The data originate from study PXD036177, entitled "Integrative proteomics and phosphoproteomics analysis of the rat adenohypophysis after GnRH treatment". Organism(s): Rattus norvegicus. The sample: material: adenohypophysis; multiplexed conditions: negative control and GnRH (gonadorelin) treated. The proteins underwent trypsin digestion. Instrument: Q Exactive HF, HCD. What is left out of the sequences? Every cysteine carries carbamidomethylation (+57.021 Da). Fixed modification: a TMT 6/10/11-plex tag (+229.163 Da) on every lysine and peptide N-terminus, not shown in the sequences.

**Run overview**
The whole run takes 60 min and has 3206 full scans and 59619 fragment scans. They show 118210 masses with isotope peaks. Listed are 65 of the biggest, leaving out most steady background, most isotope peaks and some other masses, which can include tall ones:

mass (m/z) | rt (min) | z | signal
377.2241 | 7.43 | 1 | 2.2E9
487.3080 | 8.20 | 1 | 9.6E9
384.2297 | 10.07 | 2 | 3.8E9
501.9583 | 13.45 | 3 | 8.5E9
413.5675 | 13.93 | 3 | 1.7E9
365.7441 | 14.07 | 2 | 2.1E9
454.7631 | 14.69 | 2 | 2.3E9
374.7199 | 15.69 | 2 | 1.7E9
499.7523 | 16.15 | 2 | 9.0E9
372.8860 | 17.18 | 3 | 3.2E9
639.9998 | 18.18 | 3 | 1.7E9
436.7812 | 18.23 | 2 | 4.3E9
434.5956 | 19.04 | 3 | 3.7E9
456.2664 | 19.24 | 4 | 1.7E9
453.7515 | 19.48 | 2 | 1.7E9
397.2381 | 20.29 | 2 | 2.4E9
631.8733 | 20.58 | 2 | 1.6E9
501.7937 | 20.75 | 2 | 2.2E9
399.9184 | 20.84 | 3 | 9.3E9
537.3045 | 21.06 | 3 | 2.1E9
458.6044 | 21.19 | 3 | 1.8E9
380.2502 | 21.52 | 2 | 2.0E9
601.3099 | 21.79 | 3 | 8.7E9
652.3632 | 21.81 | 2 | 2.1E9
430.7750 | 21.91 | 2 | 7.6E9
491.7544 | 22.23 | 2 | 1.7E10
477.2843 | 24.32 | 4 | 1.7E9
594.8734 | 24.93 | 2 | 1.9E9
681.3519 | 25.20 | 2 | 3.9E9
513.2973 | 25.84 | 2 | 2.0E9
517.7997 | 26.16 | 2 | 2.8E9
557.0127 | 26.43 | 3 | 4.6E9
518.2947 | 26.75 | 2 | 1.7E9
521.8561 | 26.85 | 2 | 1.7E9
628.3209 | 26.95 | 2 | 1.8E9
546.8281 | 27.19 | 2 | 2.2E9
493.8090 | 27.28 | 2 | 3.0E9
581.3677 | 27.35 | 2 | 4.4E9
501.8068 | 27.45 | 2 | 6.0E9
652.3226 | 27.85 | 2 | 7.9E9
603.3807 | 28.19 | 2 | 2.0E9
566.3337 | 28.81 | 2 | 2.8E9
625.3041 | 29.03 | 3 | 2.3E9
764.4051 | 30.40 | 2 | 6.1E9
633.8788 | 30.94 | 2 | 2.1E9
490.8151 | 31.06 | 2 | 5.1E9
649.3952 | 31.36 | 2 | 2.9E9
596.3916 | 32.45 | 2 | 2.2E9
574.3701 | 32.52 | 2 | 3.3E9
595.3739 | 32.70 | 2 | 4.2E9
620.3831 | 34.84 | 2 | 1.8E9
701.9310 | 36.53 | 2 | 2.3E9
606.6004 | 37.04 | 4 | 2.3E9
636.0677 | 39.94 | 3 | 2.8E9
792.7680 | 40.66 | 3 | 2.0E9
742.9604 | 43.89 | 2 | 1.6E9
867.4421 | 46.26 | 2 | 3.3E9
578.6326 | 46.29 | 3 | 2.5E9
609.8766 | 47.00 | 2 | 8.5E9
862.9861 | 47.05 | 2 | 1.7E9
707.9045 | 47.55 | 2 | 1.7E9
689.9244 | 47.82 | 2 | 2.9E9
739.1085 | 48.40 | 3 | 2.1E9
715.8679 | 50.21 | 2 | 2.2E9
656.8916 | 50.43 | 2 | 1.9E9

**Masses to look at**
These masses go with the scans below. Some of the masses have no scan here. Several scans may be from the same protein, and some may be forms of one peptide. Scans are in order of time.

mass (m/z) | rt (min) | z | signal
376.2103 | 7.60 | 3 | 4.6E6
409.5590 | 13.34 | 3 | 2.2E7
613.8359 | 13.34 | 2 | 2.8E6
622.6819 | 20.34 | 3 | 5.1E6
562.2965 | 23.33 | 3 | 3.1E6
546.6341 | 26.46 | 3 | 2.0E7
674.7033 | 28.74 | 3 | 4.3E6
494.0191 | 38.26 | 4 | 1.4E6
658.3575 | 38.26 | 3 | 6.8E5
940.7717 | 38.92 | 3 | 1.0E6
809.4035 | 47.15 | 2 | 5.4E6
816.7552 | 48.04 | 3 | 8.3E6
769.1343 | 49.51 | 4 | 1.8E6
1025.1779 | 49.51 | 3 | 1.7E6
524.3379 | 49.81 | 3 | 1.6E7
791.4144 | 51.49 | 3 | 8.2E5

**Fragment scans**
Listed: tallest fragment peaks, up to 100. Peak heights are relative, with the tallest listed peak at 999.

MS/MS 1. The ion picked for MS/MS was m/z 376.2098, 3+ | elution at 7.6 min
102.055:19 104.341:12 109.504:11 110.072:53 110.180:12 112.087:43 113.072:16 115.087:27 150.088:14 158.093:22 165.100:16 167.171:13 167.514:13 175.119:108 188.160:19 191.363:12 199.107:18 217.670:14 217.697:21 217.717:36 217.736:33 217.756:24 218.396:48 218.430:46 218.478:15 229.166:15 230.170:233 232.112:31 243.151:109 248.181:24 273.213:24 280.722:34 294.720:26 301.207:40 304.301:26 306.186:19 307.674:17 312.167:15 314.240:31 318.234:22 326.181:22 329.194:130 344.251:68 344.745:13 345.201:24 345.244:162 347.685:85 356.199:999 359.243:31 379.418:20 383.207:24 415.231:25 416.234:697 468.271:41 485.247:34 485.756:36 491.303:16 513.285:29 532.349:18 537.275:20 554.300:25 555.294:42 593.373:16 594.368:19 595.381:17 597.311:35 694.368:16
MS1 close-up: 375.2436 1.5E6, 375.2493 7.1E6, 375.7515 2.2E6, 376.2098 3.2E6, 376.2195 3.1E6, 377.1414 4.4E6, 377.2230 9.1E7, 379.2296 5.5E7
Assignments:
175.119	y1
329.194	y3
165.100	y3(2+)
243.151	y4(2+)
307.674	y5(2+)
356.199	y6(2+)
301.207	b1
416.234	b2
513.285	b3
158.093	y1-NH3
312.167	y3-NH3
468.271	y4-NH3
597.311	y5-NH3
694.368	y6-NH3
347.685	y6-NH3(2+)
273.213	a1
383.207	int PER
537.275	int PERPG
102.055	imm(E)
112.087	imm(R-NH3)
230.170	tag ion
Putative IDs:
1. ADPERPGR	95%

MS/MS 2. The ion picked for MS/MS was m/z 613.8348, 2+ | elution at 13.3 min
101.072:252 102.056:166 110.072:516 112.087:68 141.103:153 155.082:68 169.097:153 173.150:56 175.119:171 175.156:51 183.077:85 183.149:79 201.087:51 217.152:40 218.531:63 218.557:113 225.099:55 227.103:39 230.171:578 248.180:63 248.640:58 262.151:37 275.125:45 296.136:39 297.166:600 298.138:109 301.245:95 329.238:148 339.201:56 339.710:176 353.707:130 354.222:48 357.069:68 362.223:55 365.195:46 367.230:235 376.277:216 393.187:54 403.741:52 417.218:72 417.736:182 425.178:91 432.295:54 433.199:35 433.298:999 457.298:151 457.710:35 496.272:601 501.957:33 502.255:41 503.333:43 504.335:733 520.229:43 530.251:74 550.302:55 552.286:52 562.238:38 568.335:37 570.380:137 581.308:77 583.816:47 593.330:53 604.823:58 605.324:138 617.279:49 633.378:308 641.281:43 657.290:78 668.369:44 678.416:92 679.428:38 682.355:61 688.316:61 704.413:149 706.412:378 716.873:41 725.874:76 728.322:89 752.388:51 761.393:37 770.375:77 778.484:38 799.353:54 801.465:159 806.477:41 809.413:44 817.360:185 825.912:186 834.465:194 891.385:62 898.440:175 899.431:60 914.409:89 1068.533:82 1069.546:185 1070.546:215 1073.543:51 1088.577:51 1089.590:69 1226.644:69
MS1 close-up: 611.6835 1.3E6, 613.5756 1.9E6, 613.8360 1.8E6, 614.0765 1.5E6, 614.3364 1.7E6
Assignments:
175.119	y1
520.229	y4
657.290	y5
770.375	y6
898.440	y7
329.238	b1
457.298	b2
570.380	b3
354.222	b4(2+)
778.484	b5
301.245	a1
604.823	p-H2O(2+)
605.324	p-NH3(2+)
101.072	imm(Q)
110.072	imm(H)
112.087	imm(R-NH3)
230.171	tag ion
Putative IDs:
1. VQIHANCR	90%

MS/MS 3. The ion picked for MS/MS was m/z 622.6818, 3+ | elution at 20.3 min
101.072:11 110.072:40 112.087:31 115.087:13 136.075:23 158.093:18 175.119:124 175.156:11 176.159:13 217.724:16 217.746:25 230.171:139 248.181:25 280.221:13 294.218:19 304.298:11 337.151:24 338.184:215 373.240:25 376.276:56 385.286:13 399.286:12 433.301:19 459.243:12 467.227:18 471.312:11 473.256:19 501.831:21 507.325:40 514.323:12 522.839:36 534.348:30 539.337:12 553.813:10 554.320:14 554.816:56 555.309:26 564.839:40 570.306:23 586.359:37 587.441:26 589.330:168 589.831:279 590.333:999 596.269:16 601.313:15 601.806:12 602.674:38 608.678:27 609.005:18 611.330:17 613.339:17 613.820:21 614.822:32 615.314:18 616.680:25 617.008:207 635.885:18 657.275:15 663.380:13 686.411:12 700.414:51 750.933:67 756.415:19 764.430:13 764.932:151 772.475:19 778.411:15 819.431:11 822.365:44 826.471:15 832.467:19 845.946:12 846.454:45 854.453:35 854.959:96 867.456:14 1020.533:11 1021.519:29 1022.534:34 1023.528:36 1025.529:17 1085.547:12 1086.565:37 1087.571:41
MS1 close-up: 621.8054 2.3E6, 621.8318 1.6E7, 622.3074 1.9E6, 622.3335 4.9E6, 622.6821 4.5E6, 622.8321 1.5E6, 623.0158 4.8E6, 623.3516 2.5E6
Assignments:
175.119	y1
338.184	y2
467.227	y3
596.269	y4
822.365	y6
294.218	b1(2+)
522.839	b5(2+)
635.885	b7(2+)
700.414	b8(2+)
764.932	b9(2+)
846.454	b10(2+)
158.093	y1-NH3
514.323	b5-NH3(2+)
756.415	b9-NH3(2+)
616.680	p-H2O(3+)
617.008	p-NH3(3+)
112.087	imm(R-NH3)
136.075	imm(Y)
230.171	tag ion
Putative IDs:
1. KFPGRPEEEYR	99%

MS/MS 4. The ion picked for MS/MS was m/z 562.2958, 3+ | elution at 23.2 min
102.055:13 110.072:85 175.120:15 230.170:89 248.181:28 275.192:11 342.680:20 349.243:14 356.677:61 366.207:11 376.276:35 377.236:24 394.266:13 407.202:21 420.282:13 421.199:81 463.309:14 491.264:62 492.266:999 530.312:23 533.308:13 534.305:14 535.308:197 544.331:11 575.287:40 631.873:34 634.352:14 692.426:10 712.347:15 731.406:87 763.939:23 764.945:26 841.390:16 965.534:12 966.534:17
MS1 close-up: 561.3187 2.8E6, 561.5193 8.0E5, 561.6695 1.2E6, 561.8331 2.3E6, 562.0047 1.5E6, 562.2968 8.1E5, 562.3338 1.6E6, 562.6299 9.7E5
Assignments:
175.120	y1
533.308	y5
634.352	y6
731.406	y7
366.207	y7(2+)
575.287	b3
712.347	b4
356.677	b4(2+)
841.390	b5
421.199	b5(2+)
102.055	imm(E)
110.072	imm(H)
230.170	tag ion
Putative IDs:
1. ETDHEIPTISGTR	99%

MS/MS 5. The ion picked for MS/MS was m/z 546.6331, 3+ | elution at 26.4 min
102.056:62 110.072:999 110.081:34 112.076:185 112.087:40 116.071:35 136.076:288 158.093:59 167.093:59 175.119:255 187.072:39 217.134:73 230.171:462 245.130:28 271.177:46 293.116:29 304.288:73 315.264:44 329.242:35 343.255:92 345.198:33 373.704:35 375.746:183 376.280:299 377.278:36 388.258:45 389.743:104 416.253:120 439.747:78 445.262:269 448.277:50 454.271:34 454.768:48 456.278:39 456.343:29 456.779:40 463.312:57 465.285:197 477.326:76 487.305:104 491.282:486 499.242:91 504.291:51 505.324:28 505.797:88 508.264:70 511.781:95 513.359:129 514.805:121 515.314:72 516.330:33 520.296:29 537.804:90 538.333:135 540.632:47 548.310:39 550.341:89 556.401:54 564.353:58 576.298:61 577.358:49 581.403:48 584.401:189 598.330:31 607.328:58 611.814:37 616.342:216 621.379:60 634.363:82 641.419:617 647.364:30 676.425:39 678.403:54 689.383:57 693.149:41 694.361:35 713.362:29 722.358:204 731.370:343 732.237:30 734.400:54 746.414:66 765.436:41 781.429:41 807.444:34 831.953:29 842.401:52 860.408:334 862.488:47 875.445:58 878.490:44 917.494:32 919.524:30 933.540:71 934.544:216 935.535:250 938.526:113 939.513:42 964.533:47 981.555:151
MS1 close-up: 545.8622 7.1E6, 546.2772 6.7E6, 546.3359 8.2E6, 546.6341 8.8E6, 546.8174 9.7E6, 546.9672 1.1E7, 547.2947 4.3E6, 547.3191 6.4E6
Assignments:
175.119	y1
487.305	y4
616.342	y5
731.370	y6
860.408	y7
499.242	y8(2+)
343.255	b1
456.343	b2
513.359	b3
584.401	b4
641.419	b5
389.743	b6(2+)
454.271	b7(2+)
511.781	b8(2+)
576.298	b9(2+)
611.814	b10(2+)
158.093	y1-NH3
271.177	y2-NH3
598.330	y5-H2O
713.362	y6-H2O
842.401	y7-H2O
445.262	b7-H2O(2+)
315.264	a1
556.401	a4
540.632	p-H2O(3+)
102.056	imm(E)
110.072	imm(H)
112.087	imm(R-NH3)
230.171	tag ion
Putative IDs:
1. LLGAGHEDEAQLR	99%

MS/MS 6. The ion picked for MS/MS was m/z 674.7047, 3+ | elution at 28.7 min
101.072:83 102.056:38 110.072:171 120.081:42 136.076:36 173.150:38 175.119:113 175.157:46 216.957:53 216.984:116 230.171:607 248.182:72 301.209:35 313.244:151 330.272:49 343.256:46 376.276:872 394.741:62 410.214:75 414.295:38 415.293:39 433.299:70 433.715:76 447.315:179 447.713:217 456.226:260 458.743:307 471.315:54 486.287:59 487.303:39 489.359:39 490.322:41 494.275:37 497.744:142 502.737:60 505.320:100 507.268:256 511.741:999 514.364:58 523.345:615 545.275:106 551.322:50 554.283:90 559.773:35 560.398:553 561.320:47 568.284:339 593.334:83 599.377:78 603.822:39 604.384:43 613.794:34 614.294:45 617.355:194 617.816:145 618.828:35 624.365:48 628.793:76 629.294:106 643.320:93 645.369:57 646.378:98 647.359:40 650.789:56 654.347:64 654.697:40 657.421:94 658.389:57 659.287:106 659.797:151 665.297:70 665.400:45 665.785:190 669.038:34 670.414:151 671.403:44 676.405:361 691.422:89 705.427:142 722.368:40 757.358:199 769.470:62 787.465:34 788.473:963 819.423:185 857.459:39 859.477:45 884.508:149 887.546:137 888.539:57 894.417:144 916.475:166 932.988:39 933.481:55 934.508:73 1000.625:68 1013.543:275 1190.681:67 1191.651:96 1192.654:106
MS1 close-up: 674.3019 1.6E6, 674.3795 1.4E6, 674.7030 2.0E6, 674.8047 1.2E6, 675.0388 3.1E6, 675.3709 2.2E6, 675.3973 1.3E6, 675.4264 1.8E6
Assignments:
376.276	y1
505.320	y2
604.384	y3
691.422	y4
788.473	y5
394.741	y5(2+)
887.546	y6
1000.625	y7
545.275	b3
757.358	b5
894.417	b6
447.713	b6(2+)
511.741	b7(2+)
568.284	b8(2+)
617.816	b9(2+)
487.303	y2-H2O
624.365	y9-H2O(2+)
502.737	b7-H2O(2+)
559.773	b8-NH3(2+)
101.072	imm(Q)
102.056	imm(E)
110.072	imm(H)
230.171	tag ion
Putative IDs:
1. EGEPDHQIVPSVEK	99%

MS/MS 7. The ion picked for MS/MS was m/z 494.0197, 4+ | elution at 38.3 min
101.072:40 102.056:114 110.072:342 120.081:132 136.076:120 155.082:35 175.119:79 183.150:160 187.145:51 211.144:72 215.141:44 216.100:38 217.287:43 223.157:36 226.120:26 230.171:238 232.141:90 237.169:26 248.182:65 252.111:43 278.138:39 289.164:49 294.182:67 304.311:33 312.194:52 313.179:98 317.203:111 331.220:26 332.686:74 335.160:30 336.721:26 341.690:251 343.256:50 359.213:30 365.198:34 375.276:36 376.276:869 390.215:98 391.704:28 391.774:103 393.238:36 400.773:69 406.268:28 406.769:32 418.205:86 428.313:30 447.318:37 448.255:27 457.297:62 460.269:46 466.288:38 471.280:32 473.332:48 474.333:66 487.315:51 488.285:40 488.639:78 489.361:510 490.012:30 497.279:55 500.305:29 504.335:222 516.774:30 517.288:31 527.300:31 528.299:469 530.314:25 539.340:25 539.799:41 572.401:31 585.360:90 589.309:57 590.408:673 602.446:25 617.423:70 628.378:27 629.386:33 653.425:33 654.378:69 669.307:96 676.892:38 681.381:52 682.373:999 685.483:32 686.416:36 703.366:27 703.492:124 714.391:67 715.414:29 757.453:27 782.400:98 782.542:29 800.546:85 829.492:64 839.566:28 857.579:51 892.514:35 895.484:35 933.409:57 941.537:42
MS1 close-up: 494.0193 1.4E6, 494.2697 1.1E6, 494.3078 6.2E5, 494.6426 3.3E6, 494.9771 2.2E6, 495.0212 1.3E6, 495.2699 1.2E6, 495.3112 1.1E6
Assignments:
175.119	y1
289.164	y2
418.205	y3
278.138	y4(2+)
669.307	y6
335.160	y6(2+)
782.400	y7
391.704	y7(2+)
895.484	y8
516.774	y9(2+)
343.256	b1
457.297	b2
585.360	b3
714.391	b4
941.537	b6
539.799	b7(2+)
681.381	b10(2+)
101.072	imm(Q)
102.056	imm(E)
110.072	imm(H)
230.171	tag ion
Putative IDs:
1. LNQELNHILGGHENR	90%
Probably mixed in: SPGGPGPLTLK (3+), giving y1 376.276, b3 471.280, y2 489.361, b4 528.299, y3 590.408, b6 682.373, y4 703.492, y5 800.546, b8 892.514

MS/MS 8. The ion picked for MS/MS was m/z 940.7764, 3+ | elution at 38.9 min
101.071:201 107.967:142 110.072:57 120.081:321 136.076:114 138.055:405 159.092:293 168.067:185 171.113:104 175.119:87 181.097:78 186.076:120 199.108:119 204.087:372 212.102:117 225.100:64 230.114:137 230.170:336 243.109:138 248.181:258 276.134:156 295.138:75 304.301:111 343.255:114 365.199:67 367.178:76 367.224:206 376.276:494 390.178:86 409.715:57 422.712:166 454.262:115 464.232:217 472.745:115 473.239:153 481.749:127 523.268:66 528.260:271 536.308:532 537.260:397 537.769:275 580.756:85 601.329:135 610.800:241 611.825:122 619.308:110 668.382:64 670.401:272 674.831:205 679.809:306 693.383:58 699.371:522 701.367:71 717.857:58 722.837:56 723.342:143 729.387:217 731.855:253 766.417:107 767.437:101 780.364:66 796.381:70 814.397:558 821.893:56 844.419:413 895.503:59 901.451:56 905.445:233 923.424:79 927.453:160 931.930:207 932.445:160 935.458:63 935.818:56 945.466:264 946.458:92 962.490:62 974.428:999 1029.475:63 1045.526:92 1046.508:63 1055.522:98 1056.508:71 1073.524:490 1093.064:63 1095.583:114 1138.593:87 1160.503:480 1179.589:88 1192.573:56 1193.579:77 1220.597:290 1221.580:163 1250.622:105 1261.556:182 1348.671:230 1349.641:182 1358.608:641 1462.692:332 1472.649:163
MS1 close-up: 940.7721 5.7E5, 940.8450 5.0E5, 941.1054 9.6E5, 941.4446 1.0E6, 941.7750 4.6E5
Assignments:
376.276	y1
536.308	y2
699.371	y3
814.397	y4
974.428	y5
1160.503	y6
580.756	y6(2+)
1261.556	y7
1358.608	y8
679.809	y8(2+)
1472.649	y9
367.224	b1
454.262	b2
601.329	b3
729.387	b4
365.199	b4(2+)
844.419	b5
422.712	b5(2+)
945.466	b6
473.239	b6(2+)
1073.524	b7
537.260	b7(2+)
1220.597	b8
610.800	b8(2+)
674.831	b9(2+)
1462.692	b10
731.855	b10(2+)
796.381	y4-H2O
927.453	b6-H2O
464.232	b6-H2O(2+)
1055.522	b7-H2O
1056.508	b7-NH3
528.260	b7-H2O(2+)
722.837	b10-H2O(2+)
723.342	b10-NH3(2+)
821.893	b12-H2O(2+)
1045.526	a7
171.113	int PT-CO
181.097	int PT-H2O
199.108	int PT
212.102	int NP
230.114	int TQ
243.109	int QN
276.134	int FQ
390.178	int FQN
101.071	imm(Q)
110.072	imm(H)
120.081	imm(F)
136.076	imm(Y)
159.092	imm(W)
230.170	tag ion
Putative IDs:
1. HSFQDTQFQNPTWCDYCK	90%

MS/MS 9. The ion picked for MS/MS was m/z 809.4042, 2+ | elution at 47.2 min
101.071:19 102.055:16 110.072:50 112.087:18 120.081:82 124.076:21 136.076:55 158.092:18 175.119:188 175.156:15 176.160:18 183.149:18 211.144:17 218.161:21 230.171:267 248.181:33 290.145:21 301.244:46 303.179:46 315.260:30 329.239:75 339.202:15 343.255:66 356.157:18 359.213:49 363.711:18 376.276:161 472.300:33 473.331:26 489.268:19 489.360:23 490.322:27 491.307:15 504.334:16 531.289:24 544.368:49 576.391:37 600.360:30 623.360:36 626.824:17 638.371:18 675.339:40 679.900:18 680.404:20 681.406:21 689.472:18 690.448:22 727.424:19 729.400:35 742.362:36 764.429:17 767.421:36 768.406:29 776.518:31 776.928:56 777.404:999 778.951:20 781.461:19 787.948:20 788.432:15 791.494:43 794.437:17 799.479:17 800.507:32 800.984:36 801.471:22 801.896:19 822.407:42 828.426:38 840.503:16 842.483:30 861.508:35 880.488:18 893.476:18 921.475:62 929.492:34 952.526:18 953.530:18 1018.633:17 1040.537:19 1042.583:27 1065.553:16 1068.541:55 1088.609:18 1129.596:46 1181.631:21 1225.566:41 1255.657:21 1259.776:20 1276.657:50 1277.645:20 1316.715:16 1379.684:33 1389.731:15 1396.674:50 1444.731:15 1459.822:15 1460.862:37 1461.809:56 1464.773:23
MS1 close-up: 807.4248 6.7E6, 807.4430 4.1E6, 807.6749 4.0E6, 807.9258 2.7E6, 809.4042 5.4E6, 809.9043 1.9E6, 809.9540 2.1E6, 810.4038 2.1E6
Assignments:
175.119	y1
290.145	y2
329.239	b1
489.268	b2
675.339	b4
822.407	b5
921.475	b6
1068.541	b7
1181.631	b8
158.092	y1-NH3
1225.566	y10-CH4SO
1379.684	b10-CH4SO
301.244	a1
893.476	a6
777.404	p-CH4SO(2+)
102.055	imm(E)
112.087	imm(R-NH3)
120.081	imm(F)
230.171	tag ion
Putative IDs:
1. VCGEFVFLM[Oxidation]DR	99%
Probably mixed in: ELQELSLSIK (2+), giving y1 376.276, b2 472.300, y2 489.360, y3 576.391, b3 600.360, b4 729.400, b5 842.483, y7 1018.633, y9 1259.776

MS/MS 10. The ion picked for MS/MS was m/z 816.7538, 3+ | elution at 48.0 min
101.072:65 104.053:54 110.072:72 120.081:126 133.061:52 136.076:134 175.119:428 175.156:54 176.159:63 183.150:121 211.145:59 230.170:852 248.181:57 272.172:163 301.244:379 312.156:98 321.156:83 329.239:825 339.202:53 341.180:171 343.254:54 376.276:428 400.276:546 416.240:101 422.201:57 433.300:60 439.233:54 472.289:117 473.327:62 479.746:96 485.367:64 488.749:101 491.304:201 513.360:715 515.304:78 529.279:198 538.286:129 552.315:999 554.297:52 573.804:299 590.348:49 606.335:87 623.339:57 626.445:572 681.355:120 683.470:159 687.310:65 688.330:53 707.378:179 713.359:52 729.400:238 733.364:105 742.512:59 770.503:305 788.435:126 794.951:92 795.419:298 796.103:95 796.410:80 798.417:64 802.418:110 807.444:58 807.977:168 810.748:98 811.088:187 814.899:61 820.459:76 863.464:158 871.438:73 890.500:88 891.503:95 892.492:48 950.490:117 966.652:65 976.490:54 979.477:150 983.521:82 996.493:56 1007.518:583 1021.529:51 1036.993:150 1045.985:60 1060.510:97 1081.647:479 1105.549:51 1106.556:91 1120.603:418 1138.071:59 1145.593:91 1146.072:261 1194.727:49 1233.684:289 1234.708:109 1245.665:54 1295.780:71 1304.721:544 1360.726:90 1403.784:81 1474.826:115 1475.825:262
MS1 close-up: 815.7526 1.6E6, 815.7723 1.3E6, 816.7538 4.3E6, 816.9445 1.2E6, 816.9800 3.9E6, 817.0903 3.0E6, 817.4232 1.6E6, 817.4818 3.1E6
Assignments: none
Putative IDs: no reliable match

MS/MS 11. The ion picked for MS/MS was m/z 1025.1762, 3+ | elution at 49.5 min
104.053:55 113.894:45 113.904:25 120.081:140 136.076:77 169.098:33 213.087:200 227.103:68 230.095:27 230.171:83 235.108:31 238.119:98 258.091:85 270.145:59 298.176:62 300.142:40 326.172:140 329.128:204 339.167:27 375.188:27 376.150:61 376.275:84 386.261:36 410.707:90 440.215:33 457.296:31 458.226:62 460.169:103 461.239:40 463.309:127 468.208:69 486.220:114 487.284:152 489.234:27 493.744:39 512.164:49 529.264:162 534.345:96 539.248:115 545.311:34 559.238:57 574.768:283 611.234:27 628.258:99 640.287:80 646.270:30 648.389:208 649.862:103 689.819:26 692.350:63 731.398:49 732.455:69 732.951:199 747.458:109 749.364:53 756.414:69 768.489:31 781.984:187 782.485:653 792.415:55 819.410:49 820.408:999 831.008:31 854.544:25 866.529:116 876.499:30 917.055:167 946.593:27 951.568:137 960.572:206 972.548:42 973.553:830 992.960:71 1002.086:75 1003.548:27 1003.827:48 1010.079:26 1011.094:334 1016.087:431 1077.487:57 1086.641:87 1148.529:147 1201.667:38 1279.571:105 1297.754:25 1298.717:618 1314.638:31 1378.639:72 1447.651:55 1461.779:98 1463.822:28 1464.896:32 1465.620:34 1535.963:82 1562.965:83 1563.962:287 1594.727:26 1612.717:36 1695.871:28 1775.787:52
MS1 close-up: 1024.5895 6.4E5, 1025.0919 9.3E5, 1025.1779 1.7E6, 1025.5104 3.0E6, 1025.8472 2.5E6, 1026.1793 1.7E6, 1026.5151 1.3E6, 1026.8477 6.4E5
Assignments:
376.275	y1
463.309	y2
534.345	y3
648.389	y4
747.458	y5
876.499	y6
973.553	y7
487.284	y7(2+)
1086.641	y8
1201.667	y9
1298.717	y10
649.862	y10(2+)
1461.779	y11
731.398	y11(2+)
1695.871	y13
545.311	b3
692.350	b4
749.364	b5
820.408	b6
1077.487	b8
1148.529	b9
1279.571	b10
1378.639	b11
756.414	b6-CH4SO
1314.638	b11-CH4SO
1447.651	b12-H2O
1594.727	b13-H2O
792.415	a6
169.098	int AP
213.087	int PD
227.103	int PE
230.095	int PC-CO
235.108	int SF
258.091	int PC
326.172	int PDI
329.128	int APC
376.150	int YPD
440.215	int PEVN
460.169	int PCAM
489.234	int YPDI
559.238	int PCAMV
646.270	int PCAMVS
104.053	imm(M)
120.081	imm(F)
136.076	imm(Y)
230.171	tag ion
Putative IDs:
1. DSLM[Oxidation]GAPCAMVSFYPDIPEVNASK	99%

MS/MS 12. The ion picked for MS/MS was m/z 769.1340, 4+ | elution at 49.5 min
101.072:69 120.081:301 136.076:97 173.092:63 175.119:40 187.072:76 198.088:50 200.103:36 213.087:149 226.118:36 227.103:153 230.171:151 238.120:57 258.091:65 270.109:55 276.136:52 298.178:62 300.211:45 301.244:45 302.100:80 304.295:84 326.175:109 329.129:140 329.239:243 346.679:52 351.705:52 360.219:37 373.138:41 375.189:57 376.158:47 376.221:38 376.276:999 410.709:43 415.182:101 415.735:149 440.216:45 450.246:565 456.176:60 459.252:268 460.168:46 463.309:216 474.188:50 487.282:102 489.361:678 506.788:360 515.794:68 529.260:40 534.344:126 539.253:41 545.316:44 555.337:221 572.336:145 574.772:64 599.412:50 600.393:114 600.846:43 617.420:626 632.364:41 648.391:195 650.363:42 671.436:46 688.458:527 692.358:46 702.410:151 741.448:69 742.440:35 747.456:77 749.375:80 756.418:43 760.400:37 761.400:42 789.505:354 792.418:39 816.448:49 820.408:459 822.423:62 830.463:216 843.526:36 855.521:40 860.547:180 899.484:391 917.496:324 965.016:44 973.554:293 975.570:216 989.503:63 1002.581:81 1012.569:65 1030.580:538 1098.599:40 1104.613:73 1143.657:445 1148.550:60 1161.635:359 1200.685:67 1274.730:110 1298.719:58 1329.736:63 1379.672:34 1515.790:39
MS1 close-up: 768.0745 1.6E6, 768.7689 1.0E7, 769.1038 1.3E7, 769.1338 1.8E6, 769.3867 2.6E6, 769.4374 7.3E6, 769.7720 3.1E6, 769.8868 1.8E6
The same neutral mass as scan 11, in a different charge state and at about the same time. The peaks in common include scan 11's y1, y2, y3, y4, y5, y7, y7(2+) and y10.
Assignments:
376.276	y1
463.309	y2
534.344	y3
648.391	y4
747.456	y5
973.554	y7
487.282	y7(2+)
1298.719	y10
545.316	b3
692.358	b4
749.375	b5
820.408	b6
792.418	a6
226.118	int GAP
326.175	int PDI
329.129	int APC
440.216	int PEVN
460.168	int PCAM
120.081	imm(F)
136.076	imm(Y)
230.171	tag ion
Putative IDs:
1. DSLM[Oxidation]GAPCAMVSFYPDIPEVNASK	99%
Probably mixed in: VPEFQSLIGEDATAQLK (3+), giving y2 489.361, b3 555.337, y3 617.420, y4 688.458, y5 789.505, b5 830.463, y6 860.547, b6 917.496, y7 975.570, b7 1030.580, y8 1104.613, b8 1143.657, y9 1161.635, b9 1200.685, b10 1329.736, b12 1515.790

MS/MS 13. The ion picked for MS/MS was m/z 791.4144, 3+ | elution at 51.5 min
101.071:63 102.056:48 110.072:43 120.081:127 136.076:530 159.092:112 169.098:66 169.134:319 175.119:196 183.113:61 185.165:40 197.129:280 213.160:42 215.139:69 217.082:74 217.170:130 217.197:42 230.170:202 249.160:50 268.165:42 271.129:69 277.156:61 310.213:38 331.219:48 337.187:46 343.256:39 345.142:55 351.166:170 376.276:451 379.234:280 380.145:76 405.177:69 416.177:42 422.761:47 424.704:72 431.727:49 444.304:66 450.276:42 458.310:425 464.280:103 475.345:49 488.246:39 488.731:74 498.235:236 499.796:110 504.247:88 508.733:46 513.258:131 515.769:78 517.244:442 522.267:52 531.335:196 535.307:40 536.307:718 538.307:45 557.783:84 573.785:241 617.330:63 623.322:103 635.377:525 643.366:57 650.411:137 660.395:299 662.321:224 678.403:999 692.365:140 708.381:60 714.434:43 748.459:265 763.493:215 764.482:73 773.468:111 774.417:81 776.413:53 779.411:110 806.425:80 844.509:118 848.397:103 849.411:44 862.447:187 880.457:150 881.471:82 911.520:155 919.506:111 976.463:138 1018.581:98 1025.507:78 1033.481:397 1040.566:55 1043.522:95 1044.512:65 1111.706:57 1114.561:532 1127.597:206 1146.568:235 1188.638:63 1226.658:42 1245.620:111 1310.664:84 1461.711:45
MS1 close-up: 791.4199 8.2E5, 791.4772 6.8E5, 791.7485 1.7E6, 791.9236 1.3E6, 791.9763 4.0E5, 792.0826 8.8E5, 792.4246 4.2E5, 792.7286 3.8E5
Assignments:
376.276	y1
536.307	y2
635.377	y3
748.459	y4
911.520	y5
1040.566	y6
1127.597	y7
1226.658	y8
331.219	b1
662.321	b4
848.397	b5
976.463	b6
1033.481	b7
1146.568	b8
1245.620	b9
1461.711	b11
380.145	int SEY
101.071	imm(Q)
102.056	imm(E)
136.076	imm(Y)
159.092	imm(W)
230.170	tag ion
Putative IDs:
1. TESDWQGLVSEYLVCK	99%

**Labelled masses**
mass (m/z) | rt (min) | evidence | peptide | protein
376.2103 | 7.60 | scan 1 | ADPERPGR | Sharpin
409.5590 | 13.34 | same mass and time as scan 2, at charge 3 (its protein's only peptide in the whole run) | VQIHANCR | RCG39041, isoform CRA_b (A6JY07) (rests on one peptide)
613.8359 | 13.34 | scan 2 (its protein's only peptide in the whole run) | VQIHANCR | RCG39041, isoform CRA_b (A6JY07) (rests on one peptide)
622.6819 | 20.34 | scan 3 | KFPGRPEEEYR | Abcf3
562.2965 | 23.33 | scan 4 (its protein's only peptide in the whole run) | ETDHEIPTISGTR | Slc6a14 (rests on one peptide)
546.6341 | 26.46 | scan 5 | LLGAGHEDEAQLR | Sharpin
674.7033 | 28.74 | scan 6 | EGEPDHQIVPSVEK | Pdzd8
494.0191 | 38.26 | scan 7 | LNQELNHILGGHENR | Ccdc149
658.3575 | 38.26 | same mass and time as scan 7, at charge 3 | LNQELNHILGGHENR | Ccdc149
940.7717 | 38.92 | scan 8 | HSFQDTQFQNPTWCDYCK | Pdzd8
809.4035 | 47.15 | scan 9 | VCGEFVFLM[Oxidation]DR | Vwa5a
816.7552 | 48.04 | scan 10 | unassigned | -
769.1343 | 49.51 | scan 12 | DSLM[Oxidation]GAPCAMVSFYPDIPEVNASK | Vwa5a
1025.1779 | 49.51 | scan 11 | DSLM[Oxidation]GAPCAMVSFYPDIPEVNASK | Vwa5a
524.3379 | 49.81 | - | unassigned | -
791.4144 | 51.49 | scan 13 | TESDWQGLVSEYLVCK | Ccdc149

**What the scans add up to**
- Scans 1 and 5: 2 peptides of Sharpin (Sharpin, Q9EQL9). These scans cover residues 29-41 and 47-54 of its 381 residues.
- Scans 6 and 8: 2 peptides of PDZ domain-containing protein 8 (Pdzd8, D3ZXY2). These scans cover residues 796-809 and 839-856 of its 1152 residues.
- Scans 7 and 13: 2 peptides of Coiled-coil domain containing 149 (Ccdc149, F1LVF5). These scans cover residues 6-21 and 190-204 of its 535 residues.
- Scans 9, 11 and 12: 2 peptides of von Willebrand factor A domain-containing protein 5A (Vwa5a, Q75WE7). These scans cover residues 254-288 of its 822 residues.